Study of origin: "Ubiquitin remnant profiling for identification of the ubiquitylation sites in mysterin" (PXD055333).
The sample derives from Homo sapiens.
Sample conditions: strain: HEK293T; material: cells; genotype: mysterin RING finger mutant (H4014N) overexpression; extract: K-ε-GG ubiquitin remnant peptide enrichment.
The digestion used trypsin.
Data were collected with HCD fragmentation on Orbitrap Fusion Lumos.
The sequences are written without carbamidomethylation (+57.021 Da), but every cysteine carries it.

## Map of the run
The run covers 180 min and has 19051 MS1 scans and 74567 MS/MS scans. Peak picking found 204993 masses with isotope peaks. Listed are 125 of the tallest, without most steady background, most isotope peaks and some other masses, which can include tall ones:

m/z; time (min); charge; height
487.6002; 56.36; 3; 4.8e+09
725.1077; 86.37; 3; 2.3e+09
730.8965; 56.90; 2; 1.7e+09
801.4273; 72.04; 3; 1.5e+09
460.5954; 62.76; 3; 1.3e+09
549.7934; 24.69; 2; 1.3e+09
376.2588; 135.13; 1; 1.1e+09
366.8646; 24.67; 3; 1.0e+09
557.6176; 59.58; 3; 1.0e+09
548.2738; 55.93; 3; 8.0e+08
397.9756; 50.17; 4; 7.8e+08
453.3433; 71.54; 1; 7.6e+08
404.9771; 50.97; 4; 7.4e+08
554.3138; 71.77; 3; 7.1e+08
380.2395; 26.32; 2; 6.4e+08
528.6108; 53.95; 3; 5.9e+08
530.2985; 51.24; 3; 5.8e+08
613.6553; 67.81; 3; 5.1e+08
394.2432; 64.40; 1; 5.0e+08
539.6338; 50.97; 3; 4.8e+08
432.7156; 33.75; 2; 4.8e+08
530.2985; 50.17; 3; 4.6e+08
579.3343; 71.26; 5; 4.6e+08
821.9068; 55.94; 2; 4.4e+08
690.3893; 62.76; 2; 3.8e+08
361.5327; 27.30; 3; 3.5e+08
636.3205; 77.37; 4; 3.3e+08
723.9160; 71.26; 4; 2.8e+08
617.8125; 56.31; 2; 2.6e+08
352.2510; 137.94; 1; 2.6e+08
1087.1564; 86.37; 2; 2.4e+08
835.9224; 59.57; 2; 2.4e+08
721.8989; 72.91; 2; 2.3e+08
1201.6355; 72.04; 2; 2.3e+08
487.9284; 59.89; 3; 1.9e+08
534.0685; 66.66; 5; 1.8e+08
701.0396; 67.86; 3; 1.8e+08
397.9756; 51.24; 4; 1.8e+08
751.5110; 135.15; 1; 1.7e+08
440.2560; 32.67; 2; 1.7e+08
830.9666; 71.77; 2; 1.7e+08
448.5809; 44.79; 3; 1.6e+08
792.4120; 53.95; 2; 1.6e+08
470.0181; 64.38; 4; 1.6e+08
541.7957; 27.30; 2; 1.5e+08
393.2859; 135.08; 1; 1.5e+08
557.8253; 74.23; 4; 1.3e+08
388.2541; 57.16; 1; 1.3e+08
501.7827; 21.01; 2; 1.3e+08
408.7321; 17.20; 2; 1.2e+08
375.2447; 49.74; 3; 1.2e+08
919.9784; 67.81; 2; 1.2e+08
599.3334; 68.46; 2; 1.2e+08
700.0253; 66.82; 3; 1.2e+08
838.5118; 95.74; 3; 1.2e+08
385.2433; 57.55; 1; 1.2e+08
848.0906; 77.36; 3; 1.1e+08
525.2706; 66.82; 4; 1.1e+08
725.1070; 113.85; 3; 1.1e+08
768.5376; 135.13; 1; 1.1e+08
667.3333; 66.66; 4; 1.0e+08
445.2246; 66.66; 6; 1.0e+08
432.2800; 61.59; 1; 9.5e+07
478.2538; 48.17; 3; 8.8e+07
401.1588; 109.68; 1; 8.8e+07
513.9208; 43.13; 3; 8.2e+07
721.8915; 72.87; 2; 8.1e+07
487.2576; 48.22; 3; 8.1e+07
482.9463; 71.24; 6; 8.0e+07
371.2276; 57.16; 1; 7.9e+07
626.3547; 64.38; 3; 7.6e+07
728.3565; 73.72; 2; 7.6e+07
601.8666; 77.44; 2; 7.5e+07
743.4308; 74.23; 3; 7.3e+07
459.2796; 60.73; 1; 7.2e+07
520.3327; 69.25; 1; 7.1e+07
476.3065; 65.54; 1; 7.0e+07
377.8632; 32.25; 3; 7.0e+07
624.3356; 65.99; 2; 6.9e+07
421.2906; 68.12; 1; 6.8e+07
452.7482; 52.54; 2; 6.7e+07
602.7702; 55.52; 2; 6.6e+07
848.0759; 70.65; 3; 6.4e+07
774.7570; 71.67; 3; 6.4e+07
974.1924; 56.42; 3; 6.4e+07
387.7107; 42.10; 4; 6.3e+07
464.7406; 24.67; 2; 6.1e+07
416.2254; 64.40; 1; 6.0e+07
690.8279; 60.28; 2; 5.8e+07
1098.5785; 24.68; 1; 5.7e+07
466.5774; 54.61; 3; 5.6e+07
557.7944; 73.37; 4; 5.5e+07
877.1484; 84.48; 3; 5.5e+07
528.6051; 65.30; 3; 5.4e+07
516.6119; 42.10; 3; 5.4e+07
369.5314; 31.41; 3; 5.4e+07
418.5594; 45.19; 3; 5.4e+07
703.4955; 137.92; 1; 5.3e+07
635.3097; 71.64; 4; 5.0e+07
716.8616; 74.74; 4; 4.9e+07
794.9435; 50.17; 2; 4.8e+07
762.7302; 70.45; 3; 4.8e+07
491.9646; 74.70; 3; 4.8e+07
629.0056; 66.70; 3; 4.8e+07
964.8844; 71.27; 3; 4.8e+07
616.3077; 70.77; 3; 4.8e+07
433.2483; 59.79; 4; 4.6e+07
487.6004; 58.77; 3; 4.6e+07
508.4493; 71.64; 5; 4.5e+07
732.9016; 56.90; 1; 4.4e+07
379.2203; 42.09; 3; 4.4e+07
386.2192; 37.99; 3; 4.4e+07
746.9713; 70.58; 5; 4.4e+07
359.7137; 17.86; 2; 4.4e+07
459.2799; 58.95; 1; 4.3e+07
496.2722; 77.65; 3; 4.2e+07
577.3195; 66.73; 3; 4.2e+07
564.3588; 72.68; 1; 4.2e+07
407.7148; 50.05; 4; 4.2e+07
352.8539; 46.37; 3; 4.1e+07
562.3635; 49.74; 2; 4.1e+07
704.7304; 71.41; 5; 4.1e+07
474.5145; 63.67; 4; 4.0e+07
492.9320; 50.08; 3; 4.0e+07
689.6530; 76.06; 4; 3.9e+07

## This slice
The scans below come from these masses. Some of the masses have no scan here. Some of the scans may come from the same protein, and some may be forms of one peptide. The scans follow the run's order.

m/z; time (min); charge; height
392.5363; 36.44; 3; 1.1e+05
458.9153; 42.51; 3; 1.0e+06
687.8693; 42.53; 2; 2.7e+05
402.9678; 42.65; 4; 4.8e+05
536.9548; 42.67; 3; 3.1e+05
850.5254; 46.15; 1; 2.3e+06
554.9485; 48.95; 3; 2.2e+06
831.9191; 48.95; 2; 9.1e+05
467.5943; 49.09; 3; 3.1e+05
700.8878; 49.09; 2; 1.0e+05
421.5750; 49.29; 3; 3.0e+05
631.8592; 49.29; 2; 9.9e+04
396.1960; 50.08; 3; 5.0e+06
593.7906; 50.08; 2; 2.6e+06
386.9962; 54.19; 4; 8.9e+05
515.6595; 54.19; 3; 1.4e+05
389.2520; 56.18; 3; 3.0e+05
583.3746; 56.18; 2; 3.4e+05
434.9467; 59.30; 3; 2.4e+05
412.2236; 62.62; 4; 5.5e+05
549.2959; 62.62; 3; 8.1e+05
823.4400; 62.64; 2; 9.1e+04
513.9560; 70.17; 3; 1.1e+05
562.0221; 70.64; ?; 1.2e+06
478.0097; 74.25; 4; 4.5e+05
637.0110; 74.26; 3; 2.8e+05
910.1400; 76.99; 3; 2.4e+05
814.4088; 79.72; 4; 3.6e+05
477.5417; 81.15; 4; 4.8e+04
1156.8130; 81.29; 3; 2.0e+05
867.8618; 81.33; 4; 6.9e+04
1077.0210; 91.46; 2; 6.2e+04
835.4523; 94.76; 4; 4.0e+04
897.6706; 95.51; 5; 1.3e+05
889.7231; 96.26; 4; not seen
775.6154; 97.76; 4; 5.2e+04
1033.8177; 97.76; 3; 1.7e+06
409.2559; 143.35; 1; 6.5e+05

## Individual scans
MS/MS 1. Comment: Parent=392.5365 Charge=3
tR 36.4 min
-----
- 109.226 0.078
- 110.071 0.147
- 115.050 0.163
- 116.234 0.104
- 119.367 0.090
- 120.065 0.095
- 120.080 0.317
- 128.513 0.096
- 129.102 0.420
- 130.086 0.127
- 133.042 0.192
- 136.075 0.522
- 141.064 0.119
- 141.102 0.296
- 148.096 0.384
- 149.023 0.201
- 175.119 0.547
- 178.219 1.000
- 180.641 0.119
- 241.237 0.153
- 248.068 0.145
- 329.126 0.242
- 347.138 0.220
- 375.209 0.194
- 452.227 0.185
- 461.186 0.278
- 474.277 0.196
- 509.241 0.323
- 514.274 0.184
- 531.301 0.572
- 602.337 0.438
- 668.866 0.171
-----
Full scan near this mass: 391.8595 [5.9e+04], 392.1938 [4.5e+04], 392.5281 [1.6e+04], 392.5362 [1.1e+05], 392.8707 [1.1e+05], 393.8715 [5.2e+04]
Top candidate: CSVNLANK[GG]R (prob. 0.99)
Protein: Isoform 1 of Four and a half LIM domains protein 1 (FHL1, Q13642-1) (or a close relative)
Fragment assignments: 175.119 is y1; 531.301 is y3; 602.337 is y4; 248.068 is b2; 347.138 is b3; 461.186 is b4; 514.274 is y3-NH3; 329.126 is b3-H2O; 133.042 is a1

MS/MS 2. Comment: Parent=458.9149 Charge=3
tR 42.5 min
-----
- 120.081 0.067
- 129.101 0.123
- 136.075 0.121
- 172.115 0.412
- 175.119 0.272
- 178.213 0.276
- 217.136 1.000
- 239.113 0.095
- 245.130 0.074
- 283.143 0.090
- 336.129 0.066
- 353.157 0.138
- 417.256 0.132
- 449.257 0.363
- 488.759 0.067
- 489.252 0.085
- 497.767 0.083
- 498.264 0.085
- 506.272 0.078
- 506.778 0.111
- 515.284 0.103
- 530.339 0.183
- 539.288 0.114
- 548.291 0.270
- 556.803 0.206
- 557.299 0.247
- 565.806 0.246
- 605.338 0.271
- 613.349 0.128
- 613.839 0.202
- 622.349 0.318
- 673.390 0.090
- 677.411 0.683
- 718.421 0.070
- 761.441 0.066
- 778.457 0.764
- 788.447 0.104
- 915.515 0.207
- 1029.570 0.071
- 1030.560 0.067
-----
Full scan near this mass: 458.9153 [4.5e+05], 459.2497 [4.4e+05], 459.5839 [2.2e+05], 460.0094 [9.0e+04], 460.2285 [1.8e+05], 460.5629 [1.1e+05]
Top candidate: MLTNHTFIK[GG]R (prob. 0.99)
Protein: Dual specificity mitogen-activated protein kinase kinase 2 (MAP2K2, P36507)
Fragment assignments: 175.119 is y1; 417.256 is y2; 530.339 is y3; 677.411 is y4; 778.457 is y5; 915.515 is y6; 1029.570 is y7; 515.284 is y7^2; 565.806 is y8^2; 622.349 is y9^2; 245.130 is b2; 761.441 is y5-NH3; 449.257 is y6-H2O^2; 506.272 is y7-H2O^2; 506.778 is y7-NH3^2; 556.803 is y8-H2O^2; 557.299 is y8-NH3^2; 613.349 is y9-H2O^2; 613.839 is y9-NH3^2; 217.136 is a2; 239.113 is internal-HT; 353.157 is internal-TNH; 120.081 is immonium F

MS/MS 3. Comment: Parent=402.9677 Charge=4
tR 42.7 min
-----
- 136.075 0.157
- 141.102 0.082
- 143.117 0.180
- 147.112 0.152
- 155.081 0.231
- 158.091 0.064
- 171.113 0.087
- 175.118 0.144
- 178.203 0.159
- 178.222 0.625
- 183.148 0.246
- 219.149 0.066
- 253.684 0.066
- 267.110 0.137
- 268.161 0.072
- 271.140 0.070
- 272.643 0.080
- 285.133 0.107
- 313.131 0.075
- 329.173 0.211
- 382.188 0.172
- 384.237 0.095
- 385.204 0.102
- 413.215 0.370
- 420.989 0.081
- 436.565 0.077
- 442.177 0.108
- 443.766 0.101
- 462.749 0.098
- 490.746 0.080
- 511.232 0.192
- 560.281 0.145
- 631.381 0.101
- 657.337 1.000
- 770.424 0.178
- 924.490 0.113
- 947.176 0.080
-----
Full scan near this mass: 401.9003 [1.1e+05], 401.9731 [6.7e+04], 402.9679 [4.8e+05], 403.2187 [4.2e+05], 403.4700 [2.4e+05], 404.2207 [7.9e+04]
Top candidate: VAK[GG]GSQGPLPFHEK (prob. 0.99)
Protein: Mitochondrial dicarboxylate carrier (SLC25A10, Q9UBX3)
Fragment assignments: 147.112 is y1; 413.215 is y3; 560.281 is y4; 657.337 is y5; 329.173 is y5^2; 770.424 is y6; 924.490 is y8; 462.749 is y8^2; 171.113 is b2; 143.117 is a2; 155.081 is internal-GP; 267.110 is internal-HE; 285.133 is internal-FH; 382.188 is internal-PFH; 511.232 is internal-PFHE

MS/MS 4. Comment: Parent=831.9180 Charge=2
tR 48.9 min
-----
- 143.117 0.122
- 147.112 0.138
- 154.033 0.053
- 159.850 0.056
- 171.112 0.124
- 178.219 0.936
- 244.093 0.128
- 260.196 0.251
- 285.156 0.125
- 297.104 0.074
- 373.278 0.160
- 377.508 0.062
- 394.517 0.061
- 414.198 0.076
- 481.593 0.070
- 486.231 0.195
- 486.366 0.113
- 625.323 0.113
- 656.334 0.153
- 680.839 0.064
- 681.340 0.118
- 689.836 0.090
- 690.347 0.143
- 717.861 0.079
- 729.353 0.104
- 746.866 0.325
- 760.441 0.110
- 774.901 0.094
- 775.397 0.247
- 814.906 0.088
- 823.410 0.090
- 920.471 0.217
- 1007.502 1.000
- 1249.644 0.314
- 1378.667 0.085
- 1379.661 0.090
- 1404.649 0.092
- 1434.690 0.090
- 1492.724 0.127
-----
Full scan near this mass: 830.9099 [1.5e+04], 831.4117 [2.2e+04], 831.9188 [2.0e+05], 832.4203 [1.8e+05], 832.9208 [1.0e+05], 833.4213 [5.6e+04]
Top candidate: AVNEK[GG]SCNCLLLK (prob. 0.99)
Protein: Alpha-enolase (ENO1, P06733)
Fragment assignments: 147.112 is y1; 260.196 is y2; 373.278 is y3; 486.366 is y4; 760.441 is y6; 920.471 is y7; 1007.502 is y8; 1249.644 is y9; 625.323 is y9^2; 1378.667 is y10; 689.836 is y10^2; 1492.724 is y11; 746.866 is y11^2; 171.112 is b2; 285.156 is b3; 414.198 is b4; 656.334 is b5; 680.839 is y10-H2O^2; 681.340 is y10-NH3^2; 143.117 is a2; 823.410 is parent-NH3^2; 244.093 is internal-NE; 486.231 is internal-NEK[GG]; 1379.661 is y10 isotope

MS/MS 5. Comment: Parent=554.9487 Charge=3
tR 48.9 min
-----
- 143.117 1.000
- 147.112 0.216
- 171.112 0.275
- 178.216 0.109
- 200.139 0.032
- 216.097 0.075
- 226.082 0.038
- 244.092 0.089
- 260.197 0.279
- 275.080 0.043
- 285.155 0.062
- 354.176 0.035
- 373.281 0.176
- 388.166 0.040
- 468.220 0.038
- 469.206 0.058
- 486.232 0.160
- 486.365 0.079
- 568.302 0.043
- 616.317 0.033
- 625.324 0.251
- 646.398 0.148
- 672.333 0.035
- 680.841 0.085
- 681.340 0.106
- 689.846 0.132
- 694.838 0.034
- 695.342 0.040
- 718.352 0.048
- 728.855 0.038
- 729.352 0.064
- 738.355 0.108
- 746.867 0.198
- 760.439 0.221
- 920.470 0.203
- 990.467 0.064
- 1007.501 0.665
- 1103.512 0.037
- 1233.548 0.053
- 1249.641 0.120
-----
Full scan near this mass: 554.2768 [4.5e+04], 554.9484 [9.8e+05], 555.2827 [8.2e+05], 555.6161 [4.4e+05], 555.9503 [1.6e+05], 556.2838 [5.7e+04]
Same neutral mass as scan 4, in a different charge state and at about the same time. Recurring here: that scan's y4, y6, y7, y8, y9, y9^2, y10^2 and y11^2.
Top candidate: AVNEK[GG]SCNCLLLK (prob. 0.99)
Protein: Alpha-enolase (ENO1, P06733)
Fragment assignments: 147.112 is y1; 260.197 is y2; 373.281 is y3; 486.365 is y4; 646.398 is y5; 760.439 is y6; 920.470 is y7; 1007.501 is y8; 1249.641 is y9; 625.324 is y9^2; 689.846 is y10^2; 746.867 is y11^2; 171.112 is b2; 285.155 is b3; 990.467 is y8-NH3; 616.317 is y9-H2O^2; 680.841 is y10-H2O^2; 738.355 is y11-NH3^2; 143.117 is a2; 216.097 is internal-NE-CO; 226.082 is internal-NE-H2O; 244.092 is internal-NE; 275.080 is internal-CN; 388.166 is internal-NCL; 468.220 is internal-NEK[GG]-H2O; 486.232 is internal-NEK[GG]; 681.340 is y10-H2O^2 isotope

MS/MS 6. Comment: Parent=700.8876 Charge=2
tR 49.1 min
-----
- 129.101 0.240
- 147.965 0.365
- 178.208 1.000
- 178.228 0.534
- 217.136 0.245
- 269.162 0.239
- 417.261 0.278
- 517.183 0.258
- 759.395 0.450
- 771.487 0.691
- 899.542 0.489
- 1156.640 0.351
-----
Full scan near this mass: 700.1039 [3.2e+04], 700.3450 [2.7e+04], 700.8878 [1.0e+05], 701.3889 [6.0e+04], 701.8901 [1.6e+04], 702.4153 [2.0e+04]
Top candidate: LMEQQGALLK[GG]R (prob. 0.90)
Protein: Outer dense fiber protein 2 (ODF2, Q5BJF6)
Fragment assignments: 417.261 is y2; 771.487 is y6; 899.542 is y7; 1156.640 is y9; 217.136 is a2

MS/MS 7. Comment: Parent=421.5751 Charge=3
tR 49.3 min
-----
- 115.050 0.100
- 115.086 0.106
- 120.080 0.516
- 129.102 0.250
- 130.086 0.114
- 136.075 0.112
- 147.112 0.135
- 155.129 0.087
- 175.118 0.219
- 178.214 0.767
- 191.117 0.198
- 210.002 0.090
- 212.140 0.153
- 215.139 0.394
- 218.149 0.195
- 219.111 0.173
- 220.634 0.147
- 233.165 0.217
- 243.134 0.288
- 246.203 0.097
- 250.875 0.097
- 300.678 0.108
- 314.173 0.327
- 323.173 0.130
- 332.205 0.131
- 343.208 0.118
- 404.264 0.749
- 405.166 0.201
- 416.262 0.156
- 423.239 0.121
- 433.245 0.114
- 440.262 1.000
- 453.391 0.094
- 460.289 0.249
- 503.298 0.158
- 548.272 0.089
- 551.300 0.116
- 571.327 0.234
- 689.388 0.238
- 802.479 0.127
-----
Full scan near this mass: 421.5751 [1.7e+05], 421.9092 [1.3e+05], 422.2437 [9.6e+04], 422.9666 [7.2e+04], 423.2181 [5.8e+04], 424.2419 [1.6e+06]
Top candidate: LEAFLTQK[GG]AK (prob. 0.99)
Protein: Dual specificity mitogen-activated protein kinase kinase 2 (MAP2K2, P36507)
Fragment assignments: 147.112 is y1; 218.149 is y2; 460.289 is y3; 689.388 is y5; 802.479 is y6; 243.134 is b2; 314.173 is b3; 129.102 is y1-H2O; 130.086 is y1-NH3; 571.327 is y4-NH3; 215.139 is a2; 433.245 is internal-AFLT; 120.080 is immonium F

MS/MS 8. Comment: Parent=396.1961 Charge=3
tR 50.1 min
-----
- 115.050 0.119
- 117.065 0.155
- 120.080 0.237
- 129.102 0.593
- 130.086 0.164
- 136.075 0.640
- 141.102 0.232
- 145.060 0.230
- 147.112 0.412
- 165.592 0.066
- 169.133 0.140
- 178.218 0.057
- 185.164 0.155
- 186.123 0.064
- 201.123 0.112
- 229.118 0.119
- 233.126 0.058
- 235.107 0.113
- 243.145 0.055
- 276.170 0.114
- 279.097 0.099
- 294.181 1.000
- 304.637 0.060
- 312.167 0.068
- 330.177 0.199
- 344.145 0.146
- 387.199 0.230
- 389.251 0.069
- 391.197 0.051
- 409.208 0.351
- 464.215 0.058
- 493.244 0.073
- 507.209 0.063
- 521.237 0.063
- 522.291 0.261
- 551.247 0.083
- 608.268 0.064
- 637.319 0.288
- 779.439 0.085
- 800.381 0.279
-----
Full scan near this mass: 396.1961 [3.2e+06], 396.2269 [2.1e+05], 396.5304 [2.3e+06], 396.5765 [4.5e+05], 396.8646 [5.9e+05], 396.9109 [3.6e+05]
Top candidate: SGK[GG]YDLDFK (prob. 0.99)
Protein: Alpha-enolase (ENO1, P06733)
Fragment assignments: 147.112 is y1; 294.181 is y2; 409.208 is y3; 522.291 is y4; 637.319 is y5; 800.381 is y6; 145.060 is b2; 387.199 is b3; 129.102 is y1-H2O; 130.086 is y1-NH3; 276.170 is y2-H2O; 391.197 is y3-H2O; 117.065 is a2; 201.123 is internal-DL-CO; 229.118 is internal-DL; 279.097 is internal-YD; 344.145 is internal-DLD; 507.209 is internal-YDLD; 521.237 is internal-K[GG]YD; 120.080 is immonium F; 136.075 is immonium Y

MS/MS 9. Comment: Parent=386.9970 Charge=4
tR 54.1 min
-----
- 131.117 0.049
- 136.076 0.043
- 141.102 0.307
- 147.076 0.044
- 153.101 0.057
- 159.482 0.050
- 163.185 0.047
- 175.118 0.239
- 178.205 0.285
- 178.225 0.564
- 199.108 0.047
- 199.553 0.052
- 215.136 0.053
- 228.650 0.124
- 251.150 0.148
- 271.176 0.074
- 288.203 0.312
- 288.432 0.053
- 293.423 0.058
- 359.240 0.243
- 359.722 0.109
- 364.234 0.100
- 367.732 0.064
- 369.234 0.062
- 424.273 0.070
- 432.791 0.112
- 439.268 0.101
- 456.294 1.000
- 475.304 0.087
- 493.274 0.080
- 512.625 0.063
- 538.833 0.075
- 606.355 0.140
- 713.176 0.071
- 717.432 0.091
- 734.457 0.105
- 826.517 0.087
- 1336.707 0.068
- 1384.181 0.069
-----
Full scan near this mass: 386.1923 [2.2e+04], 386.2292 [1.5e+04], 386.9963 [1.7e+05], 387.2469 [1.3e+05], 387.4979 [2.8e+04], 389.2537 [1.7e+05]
Top candidate: KLIHLEIK[GG]PAIR (prob. 0.95)
Protein: Dual specificity mitogen-activated protein kinase kinase 2 (MAP2K2, P36507) (or a close relative)
Fragment assignments: 175.118 is y1; 288.203 is y2; 359.240 is y3; 456.294 is y4; 228.650 is y4^2; 271.176 is y6^3; 734.457 is b6; 367.732 is b6^2; 424.273 is b7^2; 439.268 is y4-NH3; 475.304 is b4-NH3; 717.432 is b6-NH3; 251.150 is internal-IH; 364.234 is internal-LIH; 493.274 is internal-IHLE

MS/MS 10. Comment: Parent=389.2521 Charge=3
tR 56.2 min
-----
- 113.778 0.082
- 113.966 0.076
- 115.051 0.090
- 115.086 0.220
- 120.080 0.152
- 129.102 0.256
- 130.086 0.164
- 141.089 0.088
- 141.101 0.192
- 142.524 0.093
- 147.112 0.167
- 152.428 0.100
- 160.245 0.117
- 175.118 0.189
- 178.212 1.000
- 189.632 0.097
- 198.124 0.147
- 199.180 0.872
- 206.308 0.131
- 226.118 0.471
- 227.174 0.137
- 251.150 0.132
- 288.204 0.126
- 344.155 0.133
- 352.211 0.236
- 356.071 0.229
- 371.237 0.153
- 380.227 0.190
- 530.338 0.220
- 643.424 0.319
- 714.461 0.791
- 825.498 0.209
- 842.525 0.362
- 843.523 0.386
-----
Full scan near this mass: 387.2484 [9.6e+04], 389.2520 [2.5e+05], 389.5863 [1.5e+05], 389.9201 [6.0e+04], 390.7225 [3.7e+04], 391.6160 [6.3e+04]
Top candidate: LIPQALK[GG]IR (prob. 0.99)
Protein: Metalloendopeptidase OMA1, mitochondrial (OMA1, Q96E52)
Fragment assignments: 175.118 is y1; 288.204 is y2; 530.338 is y3; 643.424 is y4; 714.461 is y5; 842.525 is y6; 227.174 is b2; 825.498 is y6-NH3; 199.180 is a2; 843.523 is y6 isotope

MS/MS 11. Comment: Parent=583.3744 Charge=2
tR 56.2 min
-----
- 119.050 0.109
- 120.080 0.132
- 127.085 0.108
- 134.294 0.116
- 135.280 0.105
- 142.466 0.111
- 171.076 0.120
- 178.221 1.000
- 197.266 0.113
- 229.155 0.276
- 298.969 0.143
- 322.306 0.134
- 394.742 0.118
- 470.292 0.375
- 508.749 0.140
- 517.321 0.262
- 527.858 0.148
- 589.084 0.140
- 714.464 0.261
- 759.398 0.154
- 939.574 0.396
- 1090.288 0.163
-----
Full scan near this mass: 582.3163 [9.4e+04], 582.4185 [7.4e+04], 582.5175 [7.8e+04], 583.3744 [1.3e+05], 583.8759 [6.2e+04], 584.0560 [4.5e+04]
Top candidate: LIPQALK[GG]IR (prob. 0.90)
Protein: Metalloendopeptidase OMA1, mitochondrial (OMA1, Q96E52)
Fragment assignments: 714.464 is y5; 939.574 is y7; 470.292 is y7^2

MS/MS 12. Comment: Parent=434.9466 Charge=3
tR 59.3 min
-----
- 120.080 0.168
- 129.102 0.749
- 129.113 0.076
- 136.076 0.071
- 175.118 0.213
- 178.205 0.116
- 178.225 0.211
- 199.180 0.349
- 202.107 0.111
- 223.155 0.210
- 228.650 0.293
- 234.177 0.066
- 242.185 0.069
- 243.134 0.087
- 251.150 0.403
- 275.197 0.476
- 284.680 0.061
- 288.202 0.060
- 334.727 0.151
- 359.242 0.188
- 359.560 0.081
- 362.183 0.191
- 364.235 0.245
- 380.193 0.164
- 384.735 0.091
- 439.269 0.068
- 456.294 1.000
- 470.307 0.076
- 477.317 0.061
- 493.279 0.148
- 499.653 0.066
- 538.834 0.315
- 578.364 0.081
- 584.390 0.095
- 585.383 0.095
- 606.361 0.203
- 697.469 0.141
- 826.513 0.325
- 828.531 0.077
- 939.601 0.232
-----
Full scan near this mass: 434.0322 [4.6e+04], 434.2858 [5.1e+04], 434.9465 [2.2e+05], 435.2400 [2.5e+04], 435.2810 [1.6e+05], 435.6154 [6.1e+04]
Against scan 9, this peptide measures about 242.14 Da lighter. Recurring here: that scan's y1, y2, y3, y4 and y4^2.
Top candidate: LIHLEIKPAIR (prob. 0.99)
Protein: Dual specificity mitogen-activated protein kinase kinase 2 (MAP2K2, P36507) (or a close relative)
Fragment assignments: 175.118 is y1; 288.202 is y2; 359.242 is y3; 456.294 is y4; 228.650 is y4^2; 584.390 is y5; 697.469 is y6; 826.513 is y7; 939.601 is y8; 470.307 is y8^2; 538.834 is y9^2; 359.560 is y9^3; 364.235 is b3; 477.317 is b4; 606.361 is b5; 439.269 is y4-NH3; 199.180 is a2; 578.364 is a5; 223.155 is internal-IH-CO; 242.185 is internal-IK; 243.134 is internal-LE; 251.150 is internal-IH; 362.183 is internal-HLE-H2O; 380.193 is internal-HLE; 493.279 is internal-IHLE; 129.113 is immonium R

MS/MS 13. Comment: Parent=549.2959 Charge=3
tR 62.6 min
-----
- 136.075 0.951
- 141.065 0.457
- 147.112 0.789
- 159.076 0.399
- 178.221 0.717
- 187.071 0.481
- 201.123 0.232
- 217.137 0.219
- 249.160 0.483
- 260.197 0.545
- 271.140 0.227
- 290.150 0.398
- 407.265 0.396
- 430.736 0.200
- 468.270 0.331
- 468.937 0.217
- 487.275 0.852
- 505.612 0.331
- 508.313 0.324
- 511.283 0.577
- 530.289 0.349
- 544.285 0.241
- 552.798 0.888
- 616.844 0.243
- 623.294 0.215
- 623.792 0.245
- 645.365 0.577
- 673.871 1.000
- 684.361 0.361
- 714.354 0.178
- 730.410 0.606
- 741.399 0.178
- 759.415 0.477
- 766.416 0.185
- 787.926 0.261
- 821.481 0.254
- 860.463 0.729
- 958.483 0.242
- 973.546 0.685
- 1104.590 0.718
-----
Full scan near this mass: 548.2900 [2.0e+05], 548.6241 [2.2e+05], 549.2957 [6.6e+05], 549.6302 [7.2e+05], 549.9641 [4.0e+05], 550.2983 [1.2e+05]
Top candidate: ADLK[GG]MLTNHTFIK (prob. 0.99)
Protein: Dual specificity mitogen-activated protein kinase kinase 2 (MAP2K2, P36507)
Fragment assignments: 147.112 is y1; 260.197 is y2; 407.265 is y3; 508.313 is y4; 645.365 is y5; 759.415 is y6; 860.463 is y7; 430.736 is y7^2; 973.546 is y8; 487.275 is y8^2; 1104.590 is y9; 552.798 is y9^2; 673.871 is y10^2; 730.410 is y11^2; 787.926 is y12^2; 187.071 is b2; 741.399 is y6-H2O; 544.285 is y9-NH3^2; 159.076 is a2

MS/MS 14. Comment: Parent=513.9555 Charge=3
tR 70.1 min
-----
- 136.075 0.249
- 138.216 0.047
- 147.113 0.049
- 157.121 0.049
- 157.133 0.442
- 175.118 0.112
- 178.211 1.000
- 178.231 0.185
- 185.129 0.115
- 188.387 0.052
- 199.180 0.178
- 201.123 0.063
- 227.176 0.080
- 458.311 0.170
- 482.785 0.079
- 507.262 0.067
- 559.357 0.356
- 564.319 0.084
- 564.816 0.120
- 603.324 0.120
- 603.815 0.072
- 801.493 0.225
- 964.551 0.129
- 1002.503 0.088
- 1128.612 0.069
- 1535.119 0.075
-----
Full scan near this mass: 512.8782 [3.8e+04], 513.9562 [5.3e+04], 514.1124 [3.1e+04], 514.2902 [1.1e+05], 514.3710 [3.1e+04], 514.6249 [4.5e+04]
Top candidate: AILDYYK[GG]TGIIR (prob. 0.99)
Protein: BTB/POZ domain-containing protein 10 (BTBD10, Q9BSF8)
Fragment assignments: 175.118 is y1; 458.311 is y4; 559.357 is y5; 801.493 is y6; 964.551 is y7; 482.785 is y7^2; 564.319 is y8^2; 185.129 is b2; 157.133 is a2; 199.180 is internal-IL-CO; 227.176 is internal-IL; 136.075 is immonium Y

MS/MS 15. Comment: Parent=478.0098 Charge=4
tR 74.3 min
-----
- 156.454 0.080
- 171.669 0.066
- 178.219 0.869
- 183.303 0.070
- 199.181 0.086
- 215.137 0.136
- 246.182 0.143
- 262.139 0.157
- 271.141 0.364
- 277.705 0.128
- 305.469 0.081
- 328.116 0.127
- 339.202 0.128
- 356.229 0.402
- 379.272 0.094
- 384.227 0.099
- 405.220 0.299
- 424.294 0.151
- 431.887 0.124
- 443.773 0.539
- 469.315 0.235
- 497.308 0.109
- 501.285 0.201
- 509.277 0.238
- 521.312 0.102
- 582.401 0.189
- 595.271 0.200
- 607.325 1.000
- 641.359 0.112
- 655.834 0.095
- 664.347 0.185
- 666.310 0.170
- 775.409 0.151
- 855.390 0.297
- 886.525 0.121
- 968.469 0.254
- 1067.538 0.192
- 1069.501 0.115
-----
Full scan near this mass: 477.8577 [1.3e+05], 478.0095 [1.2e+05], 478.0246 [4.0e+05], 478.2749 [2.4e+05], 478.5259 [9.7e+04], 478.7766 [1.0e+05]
Top candidate: LK[GG]PEGLHQLLAGFEDK (prob. 0.90)
Protein: Inosine triphosphate pyrophosphatase (ITPA, Q9BY32)
Fragment assignments: 262.139 is y2; 595.271 is y5; 666.310 is y6; 664.347 is y12^2; 356.229 is b2; 509.277 is b8^2; 655.834 is y12-NH3^2; 339.202 is b2-NH3

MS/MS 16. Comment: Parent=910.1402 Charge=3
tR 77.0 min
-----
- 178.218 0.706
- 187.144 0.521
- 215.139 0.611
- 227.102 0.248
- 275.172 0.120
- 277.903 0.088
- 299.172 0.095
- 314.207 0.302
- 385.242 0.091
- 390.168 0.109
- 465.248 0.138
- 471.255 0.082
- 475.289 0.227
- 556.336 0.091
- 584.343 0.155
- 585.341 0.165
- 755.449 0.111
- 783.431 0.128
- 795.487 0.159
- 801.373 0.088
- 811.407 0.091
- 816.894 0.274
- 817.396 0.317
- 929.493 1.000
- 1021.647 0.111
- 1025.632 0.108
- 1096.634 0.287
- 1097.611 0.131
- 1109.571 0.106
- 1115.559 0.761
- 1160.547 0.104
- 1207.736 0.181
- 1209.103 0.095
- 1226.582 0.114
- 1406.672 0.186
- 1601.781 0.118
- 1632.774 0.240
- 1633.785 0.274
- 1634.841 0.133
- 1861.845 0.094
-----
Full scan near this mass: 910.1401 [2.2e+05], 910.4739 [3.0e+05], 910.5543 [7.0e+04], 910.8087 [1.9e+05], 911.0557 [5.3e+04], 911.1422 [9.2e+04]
Top candidate: TLVAQK[GG]IDLPEYQGEPDEISIQK (prob. 0.90)
Protein: Inosine triphosphate pyrophosphatase (ITPA, Q9BY32)
Fragment assignments: 275.172 is y2; 475.289 is y4; 929.493 is y8; 465.248 is y8^2; 1115.559 is y10; 1406.672 is y12; 1632.774 is y14; 816.894 is y14^2; 215.139 is b2; 314.207 is b3; 385.242 is b4; 755.449 is b6; 1096.634 is b9; 1226.582 is y11-NH3; 187.144 is a2; 227.102 is internal-PE; 299.172 is internal-VAQ; 390.168 is internal-PEY; 471.255 is internal-K[GG]ID; 584.343 is internal-K[GG]IDL; 817.396 is y14^2 isotope; 1633.785 is y14 isotope

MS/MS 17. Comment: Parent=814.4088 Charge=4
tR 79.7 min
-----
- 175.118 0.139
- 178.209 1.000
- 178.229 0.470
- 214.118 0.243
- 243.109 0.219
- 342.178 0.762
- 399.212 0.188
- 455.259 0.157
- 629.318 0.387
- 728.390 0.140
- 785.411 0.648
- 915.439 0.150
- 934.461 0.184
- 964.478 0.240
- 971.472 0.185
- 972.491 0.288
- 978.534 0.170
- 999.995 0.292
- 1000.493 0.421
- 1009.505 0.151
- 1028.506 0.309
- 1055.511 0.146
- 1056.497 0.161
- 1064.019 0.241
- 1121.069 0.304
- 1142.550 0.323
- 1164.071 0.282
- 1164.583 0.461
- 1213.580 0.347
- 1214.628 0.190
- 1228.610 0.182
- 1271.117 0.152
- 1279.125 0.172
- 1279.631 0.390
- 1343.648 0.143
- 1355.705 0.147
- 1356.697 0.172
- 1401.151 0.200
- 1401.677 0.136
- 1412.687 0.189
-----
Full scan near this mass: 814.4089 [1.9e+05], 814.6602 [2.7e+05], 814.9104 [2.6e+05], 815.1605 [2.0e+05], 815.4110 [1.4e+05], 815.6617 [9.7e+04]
Top candidate: VNQIGSVTESLQACK[GG]LAQANGWGVMVSHR (prob. 0.99)
Protein: Alpha-enolase (ENO1, P06733)
Fragment assignments: 175.118 is y1; 399.212 is y3; 629.318 is y5; 728.390 is y6; 785.411 is y7; 971.472 is y8; 1028.506 is y9; 1142.550 is y10; 1213.580 is y11; 1412.687 is y13; 964.478 is y16^2; 999.995 is y17^2; 1064.019 is y18^2; 1164.071 is y20^2; 1228.610 is y21^2; 1279.125 is y22^2; 214.118 is b2; 342.178 is b3; 455.259 is b4; 1055.511 is y18-NH3^2; 243.109 is internal-NQ; 1000.493 is y17^2 isotope; 1164.583 is y20^2 isotope; 1279.631 is y22^2 isotope

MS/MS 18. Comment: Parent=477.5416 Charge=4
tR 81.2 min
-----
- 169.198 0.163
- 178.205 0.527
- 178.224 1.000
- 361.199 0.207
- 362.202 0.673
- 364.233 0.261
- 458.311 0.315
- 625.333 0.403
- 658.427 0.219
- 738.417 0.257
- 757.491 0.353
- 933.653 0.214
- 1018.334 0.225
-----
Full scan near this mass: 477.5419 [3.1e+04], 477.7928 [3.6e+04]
Top candidate: RIPEEILGK[GG]VSIAVLR (prob. 0.90)
Protein: Dual specificity mitogen-activated protein kinase kinase 2 (MAP2K2, P36507)
Fragment assignments: 458.311 is y4; 658.427 is y6; 757.491 is y7; 625.333 is b5; 738.417 is b6; 361.199 is b6-NH3^2

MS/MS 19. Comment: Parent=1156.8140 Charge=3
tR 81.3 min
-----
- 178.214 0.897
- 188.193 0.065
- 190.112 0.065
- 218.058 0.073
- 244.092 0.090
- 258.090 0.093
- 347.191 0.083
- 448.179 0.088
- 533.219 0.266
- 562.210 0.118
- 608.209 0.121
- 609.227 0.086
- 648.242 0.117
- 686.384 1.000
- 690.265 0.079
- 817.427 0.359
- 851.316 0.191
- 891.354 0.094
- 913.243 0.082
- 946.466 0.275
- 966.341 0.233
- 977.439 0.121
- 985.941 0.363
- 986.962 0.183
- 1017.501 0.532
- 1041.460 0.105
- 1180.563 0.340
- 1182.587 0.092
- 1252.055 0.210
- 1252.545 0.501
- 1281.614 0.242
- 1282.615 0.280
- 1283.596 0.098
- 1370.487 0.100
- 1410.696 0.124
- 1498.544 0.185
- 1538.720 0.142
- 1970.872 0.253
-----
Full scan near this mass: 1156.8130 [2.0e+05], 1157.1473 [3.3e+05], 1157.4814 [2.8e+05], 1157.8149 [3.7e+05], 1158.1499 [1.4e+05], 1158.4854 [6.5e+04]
Top candidate: GCQDFGWDPCFQPDGYEQTYAEMPK[GG]AEK (prob. 0.99)
Protein: Inosine triphosphate pyrophosphatase (ITPA, Q9BY32)
Fragment assignments: 347.191 is y3; 686.384 is y5; 817.427 is y6; 946.466 is y7; 1017.501 is y8; 1180.563 is y9; 1281.614 is y10; 1538.720 is y12; 1970.872 is y16; 985.941 is y16^2; 1252.055 is y20^2; 218.058 is b2; 608.209 is b5; 851.316 is b7; 966.341 is b8; 1370.487 is b11; 1498.544 is b12; 977.439 is y16-NH3^2; 1041.460 is y17-NH3^2; 244.092 is internal-QD; 258.090 is internal-PC; 448.179 is internal-QDFG; 533.219 is internal-PCFQ; 562.210 is internal-PDGYE; 1282.615 is y10 isotope

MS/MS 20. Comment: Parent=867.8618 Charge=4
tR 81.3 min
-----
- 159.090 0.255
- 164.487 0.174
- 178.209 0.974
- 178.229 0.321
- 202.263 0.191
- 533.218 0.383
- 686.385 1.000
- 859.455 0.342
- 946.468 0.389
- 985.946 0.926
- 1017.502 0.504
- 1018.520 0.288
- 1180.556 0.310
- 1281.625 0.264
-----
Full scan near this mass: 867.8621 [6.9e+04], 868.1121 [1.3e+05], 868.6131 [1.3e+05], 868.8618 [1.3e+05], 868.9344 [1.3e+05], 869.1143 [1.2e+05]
Same neutral mass as scan 19, at another charge and at about the same time. The peaks in common include that scan's y5, y7, y8, y9, y10 and y16^2.
Top candidate: GCQDFGWDPCFQPDGYEQTYAEMPK[GG]AEK (prob. 0.55) / none of these (prob. 0.45)
Protein: Inosine triphosphate pyrophosphatase (ITPA, Q9BY32), if the peptide is right
Fragment assignments: 686.385 is y5; 946.468 is y7; 1017.502 is y8; 1180.556 is y9; 1281.625 is y10; 985.946 is y16^2; 533.218 is internal-PCFQ; 159.090 is immonium W

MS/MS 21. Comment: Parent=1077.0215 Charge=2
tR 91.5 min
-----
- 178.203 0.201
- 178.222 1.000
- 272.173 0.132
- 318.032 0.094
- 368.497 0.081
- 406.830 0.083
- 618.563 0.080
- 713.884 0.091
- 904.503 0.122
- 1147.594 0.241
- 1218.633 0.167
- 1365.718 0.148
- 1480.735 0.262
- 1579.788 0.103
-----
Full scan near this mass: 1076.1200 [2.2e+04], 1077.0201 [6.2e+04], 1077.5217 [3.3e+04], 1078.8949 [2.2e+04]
Top candidate: SEVEEVDFAGWLCK[GG]TLR (prob. 0.90)
Protein: Dual specificity mitogen-activated protein kinase kinase 2 (MAP2K2, P36507)
Fragment assignments: 904.503 is y6; 1147.594 is y8; 1218.633 is y9; 1365.718 is y10; 1480.735 is y11; 1579.788 is y12

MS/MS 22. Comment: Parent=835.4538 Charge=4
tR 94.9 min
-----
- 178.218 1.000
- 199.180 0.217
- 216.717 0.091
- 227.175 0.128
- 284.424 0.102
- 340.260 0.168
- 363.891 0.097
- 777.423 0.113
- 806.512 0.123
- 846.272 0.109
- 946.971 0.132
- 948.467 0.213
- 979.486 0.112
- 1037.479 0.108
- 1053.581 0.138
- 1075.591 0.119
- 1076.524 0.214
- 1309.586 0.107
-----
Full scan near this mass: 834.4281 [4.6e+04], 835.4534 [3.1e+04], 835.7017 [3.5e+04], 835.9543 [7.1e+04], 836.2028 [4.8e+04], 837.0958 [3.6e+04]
Top candidate: LLLLLQDKDKEVEELLQEIQCEK[GG]AQAK (prob. 0.55) / none of these (prob. 0.45)
Protein: Outer dense fiber protein 2 (ODF2, Q5BJF6), if the peptide is right
Fragment assignments: 948.467 is y7; 1076.524 is y8; 227.175 is b2; 340.260 is b3; 1075.591 is b18^2; 199.180 is a2

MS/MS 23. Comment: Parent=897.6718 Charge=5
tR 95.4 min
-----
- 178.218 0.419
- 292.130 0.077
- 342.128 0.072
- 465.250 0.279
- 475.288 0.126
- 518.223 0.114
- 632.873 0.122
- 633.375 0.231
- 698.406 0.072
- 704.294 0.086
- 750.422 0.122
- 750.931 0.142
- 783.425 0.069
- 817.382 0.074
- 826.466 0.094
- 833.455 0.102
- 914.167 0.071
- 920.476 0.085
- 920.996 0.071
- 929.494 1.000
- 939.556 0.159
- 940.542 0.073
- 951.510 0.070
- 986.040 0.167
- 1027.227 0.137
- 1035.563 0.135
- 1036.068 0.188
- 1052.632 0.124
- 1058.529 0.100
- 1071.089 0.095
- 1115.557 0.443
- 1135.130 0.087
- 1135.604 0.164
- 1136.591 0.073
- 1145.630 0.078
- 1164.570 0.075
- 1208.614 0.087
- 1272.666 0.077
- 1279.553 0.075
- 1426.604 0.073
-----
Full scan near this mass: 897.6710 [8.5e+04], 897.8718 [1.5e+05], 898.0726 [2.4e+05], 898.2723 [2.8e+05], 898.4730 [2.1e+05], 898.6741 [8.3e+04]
Against scan 16, this peptide measures about 1755.92 Da heavier. The peaks in common include that scan's y4, y8, y8^2 and y10.
Top candidate: KLEEVVQILGDKFPCTLVAQK[GG]IDLPEYQGEPDEISIQK (prob. 0.90)
Protein: Inosine triphosphate pyrophosphatase (ITPA, Q9BY32)
Fragment assignments: 475.288 is y4; 929.494 is y8; 465.250 is y8^2; 1058.529 is y9; 1115.557 is y10; 698.406 is b6; 826.466 is b7; 939.556 is b8; 1052.632 is b9; 750.422 is b13^2; 986.040 is b17^2; 1035.563 is b18^2; 1071.089 is b19^2; 1135.130 is b20^2; 951.510 is b24^3; 920.476 is b16-H2O^2; 292.130 is internal-YQ; 342.128 is internal-EPD; 518.223 is internal-PEYQ; 1036.068 is b18^2 isotope

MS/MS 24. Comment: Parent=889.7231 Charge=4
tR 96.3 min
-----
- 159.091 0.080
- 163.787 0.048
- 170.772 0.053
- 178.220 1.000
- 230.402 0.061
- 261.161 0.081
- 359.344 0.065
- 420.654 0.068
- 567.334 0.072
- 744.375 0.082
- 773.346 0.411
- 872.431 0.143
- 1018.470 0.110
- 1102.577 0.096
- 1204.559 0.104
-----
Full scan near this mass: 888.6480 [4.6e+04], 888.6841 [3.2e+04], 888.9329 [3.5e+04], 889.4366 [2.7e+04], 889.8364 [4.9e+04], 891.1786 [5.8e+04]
Top candidate: not identified

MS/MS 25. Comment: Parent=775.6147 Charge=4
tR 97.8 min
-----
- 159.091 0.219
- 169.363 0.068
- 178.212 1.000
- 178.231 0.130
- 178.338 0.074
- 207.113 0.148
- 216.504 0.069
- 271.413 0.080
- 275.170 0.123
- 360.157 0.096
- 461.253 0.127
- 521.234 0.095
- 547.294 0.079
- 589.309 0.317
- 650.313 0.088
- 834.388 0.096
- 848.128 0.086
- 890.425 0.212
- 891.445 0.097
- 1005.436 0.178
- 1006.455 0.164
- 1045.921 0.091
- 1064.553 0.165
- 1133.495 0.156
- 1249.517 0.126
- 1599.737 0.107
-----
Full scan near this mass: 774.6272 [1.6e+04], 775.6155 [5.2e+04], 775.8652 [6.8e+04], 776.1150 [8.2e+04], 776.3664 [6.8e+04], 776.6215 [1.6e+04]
Top candidate: SFIK[GG]DYPVVSIEDPFDQDDWGAWQK (prob. 0.90)
Protein: Alpha-enolase (ENO1, P06733)
Fragment assignments: 275.170 is y2; 461.253 is y3; 589.309 is y5; 890.425 is y7; 1005.436 is y8; 1133.495 is y9; 1064.553 is b8; 207.113 is a2; 360.157 is internal-DPF; 521.234 is internal-K[GG]DY; 159.091 is immonium W

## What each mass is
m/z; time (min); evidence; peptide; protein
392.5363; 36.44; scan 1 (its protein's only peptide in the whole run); CSVNLANK[GG]R; FHL1 (or a close relative) (rests on one peptide)
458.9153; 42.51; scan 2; MLTNHTFIK[GG]R; MAP2K2
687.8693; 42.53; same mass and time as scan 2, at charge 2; MLTNHTFIK[GG]R; MAP2K2
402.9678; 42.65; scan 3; VAK[GG]GSQGPLPFHEK; SLC25A10
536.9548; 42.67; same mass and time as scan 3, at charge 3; VAK[GG]GSQGPLPFHEK; SLC25A10
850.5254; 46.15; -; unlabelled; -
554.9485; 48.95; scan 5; AVNEK[GG]SCNCLLLK; ENO1
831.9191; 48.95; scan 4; AVNEK[GG]SCNCLLLK; ENO1
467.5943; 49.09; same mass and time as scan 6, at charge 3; LMEQQGALLK[GG]R; ODF2
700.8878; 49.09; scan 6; LMEQQGALLK[GG]R; ODF2
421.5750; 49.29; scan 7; LEAFLTQK[GG]AK; MAP2K2
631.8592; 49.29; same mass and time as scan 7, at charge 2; LEAFLTQK[GG]AK; MAP2K2
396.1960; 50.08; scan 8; SGK[GG]YDLDFK; ENO1
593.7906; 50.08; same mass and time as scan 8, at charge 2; SGK[GG]YDLDFK; ENO1
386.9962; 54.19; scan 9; KLIHLEIK[GG]PAIR; MAP2K2 (or a close relative)
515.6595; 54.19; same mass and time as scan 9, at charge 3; KLIHLEIK[GG]PAIR; MAP2K2 (or a close relative)
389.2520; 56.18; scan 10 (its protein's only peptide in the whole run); LIPQALK[GG]IR; OMA1 (rests on one peptide)
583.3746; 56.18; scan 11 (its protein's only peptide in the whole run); LIPQALK[GG]IR; OMA1 (rests on one peptide)
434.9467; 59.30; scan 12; LIHLEIKPAIR; MAP2K2 (or a close relative)
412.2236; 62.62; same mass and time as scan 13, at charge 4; ADLK[GG]MLTNHTFIK; MAP2K2
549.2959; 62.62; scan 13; ADLK[GG]MLTNHTFIK; MAP2K2
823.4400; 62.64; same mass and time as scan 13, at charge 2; ADLK[GG]MLTNHTFIK; MAP2K2
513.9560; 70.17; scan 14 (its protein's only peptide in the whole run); AILDYYK[GG]TGIIR; BTBD10 (rests on one peptide)
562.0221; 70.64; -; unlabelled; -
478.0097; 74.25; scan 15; LK[GG]PEGLHQLLAGFEDK; ITPA
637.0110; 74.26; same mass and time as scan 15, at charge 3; LK[GG]PEGLHQLLAGFEDK; ITPA
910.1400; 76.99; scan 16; TLVAQK[GG]IDLPEYQGEPDEISIQK; ITPA
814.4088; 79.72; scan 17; VNQIGSVTESLQACK[GG]LAQANGWGVMVSHR; ENO1
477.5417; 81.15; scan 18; RIPEEILGK[GG]VSIAVLR; MAP2K2
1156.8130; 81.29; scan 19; GCQDFGWDPCFQPDGYEQTYAEMPK[GG]AEK; ITPA
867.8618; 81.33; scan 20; GCQDFGWDPCFQPDGYEQTYAEMPK[GG]AEK (uncertain); ITPA, if the peptide is right
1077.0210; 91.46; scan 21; SEVEEVDFAGWLCK[GG]TLR; MAP2K2
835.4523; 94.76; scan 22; LLLLLQDKDKEVEELLQEIQCEK[GG]AQAK (uncertain); ODF2, if the peptide is right
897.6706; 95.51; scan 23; KLEEVVQILGDKFPCTLVAQK[GG]IDLPEYQGEPDEISIQK; ITPA
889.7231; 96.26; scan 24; unlabelled; -
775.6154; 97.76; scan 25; SFIK[GG]DYPVVSIEDPFDQDDWGAWQK; ENO1
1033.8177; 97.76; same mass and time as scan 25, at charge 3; SFIK[GG]DYPVVSIEDPFDQDDWGAWQK; ENO1
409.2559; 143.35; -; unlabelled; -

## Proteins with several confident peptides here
- Scans 2, 7, 9, 12, 13, 18 and 21: 7 peptides of Dual specificity mitogen-activated protein kinase kinase 2 (MAP2K2, P36507). These scans cover residues 54-63, 101-112, 164-179 and 358-388 of its 400 residues. 2 of the peptides could also come from a close relative.
- Scans 4, 5, 8, 17 and 25: 4 peptides of Alpha-enolase (ENO1, P06733). These scans cover residues 254-262, 282-306 and 331-372 of its 434 residues.
- Scans 15, 16, 19 and 23: 4 peptides of Inosine triphosphate pyrophosphatase (ITPA, Q9BY32). These scans cover residues 19-56, 95-110 and 145-172 of its 194 residues. Scan 20 may belong here too.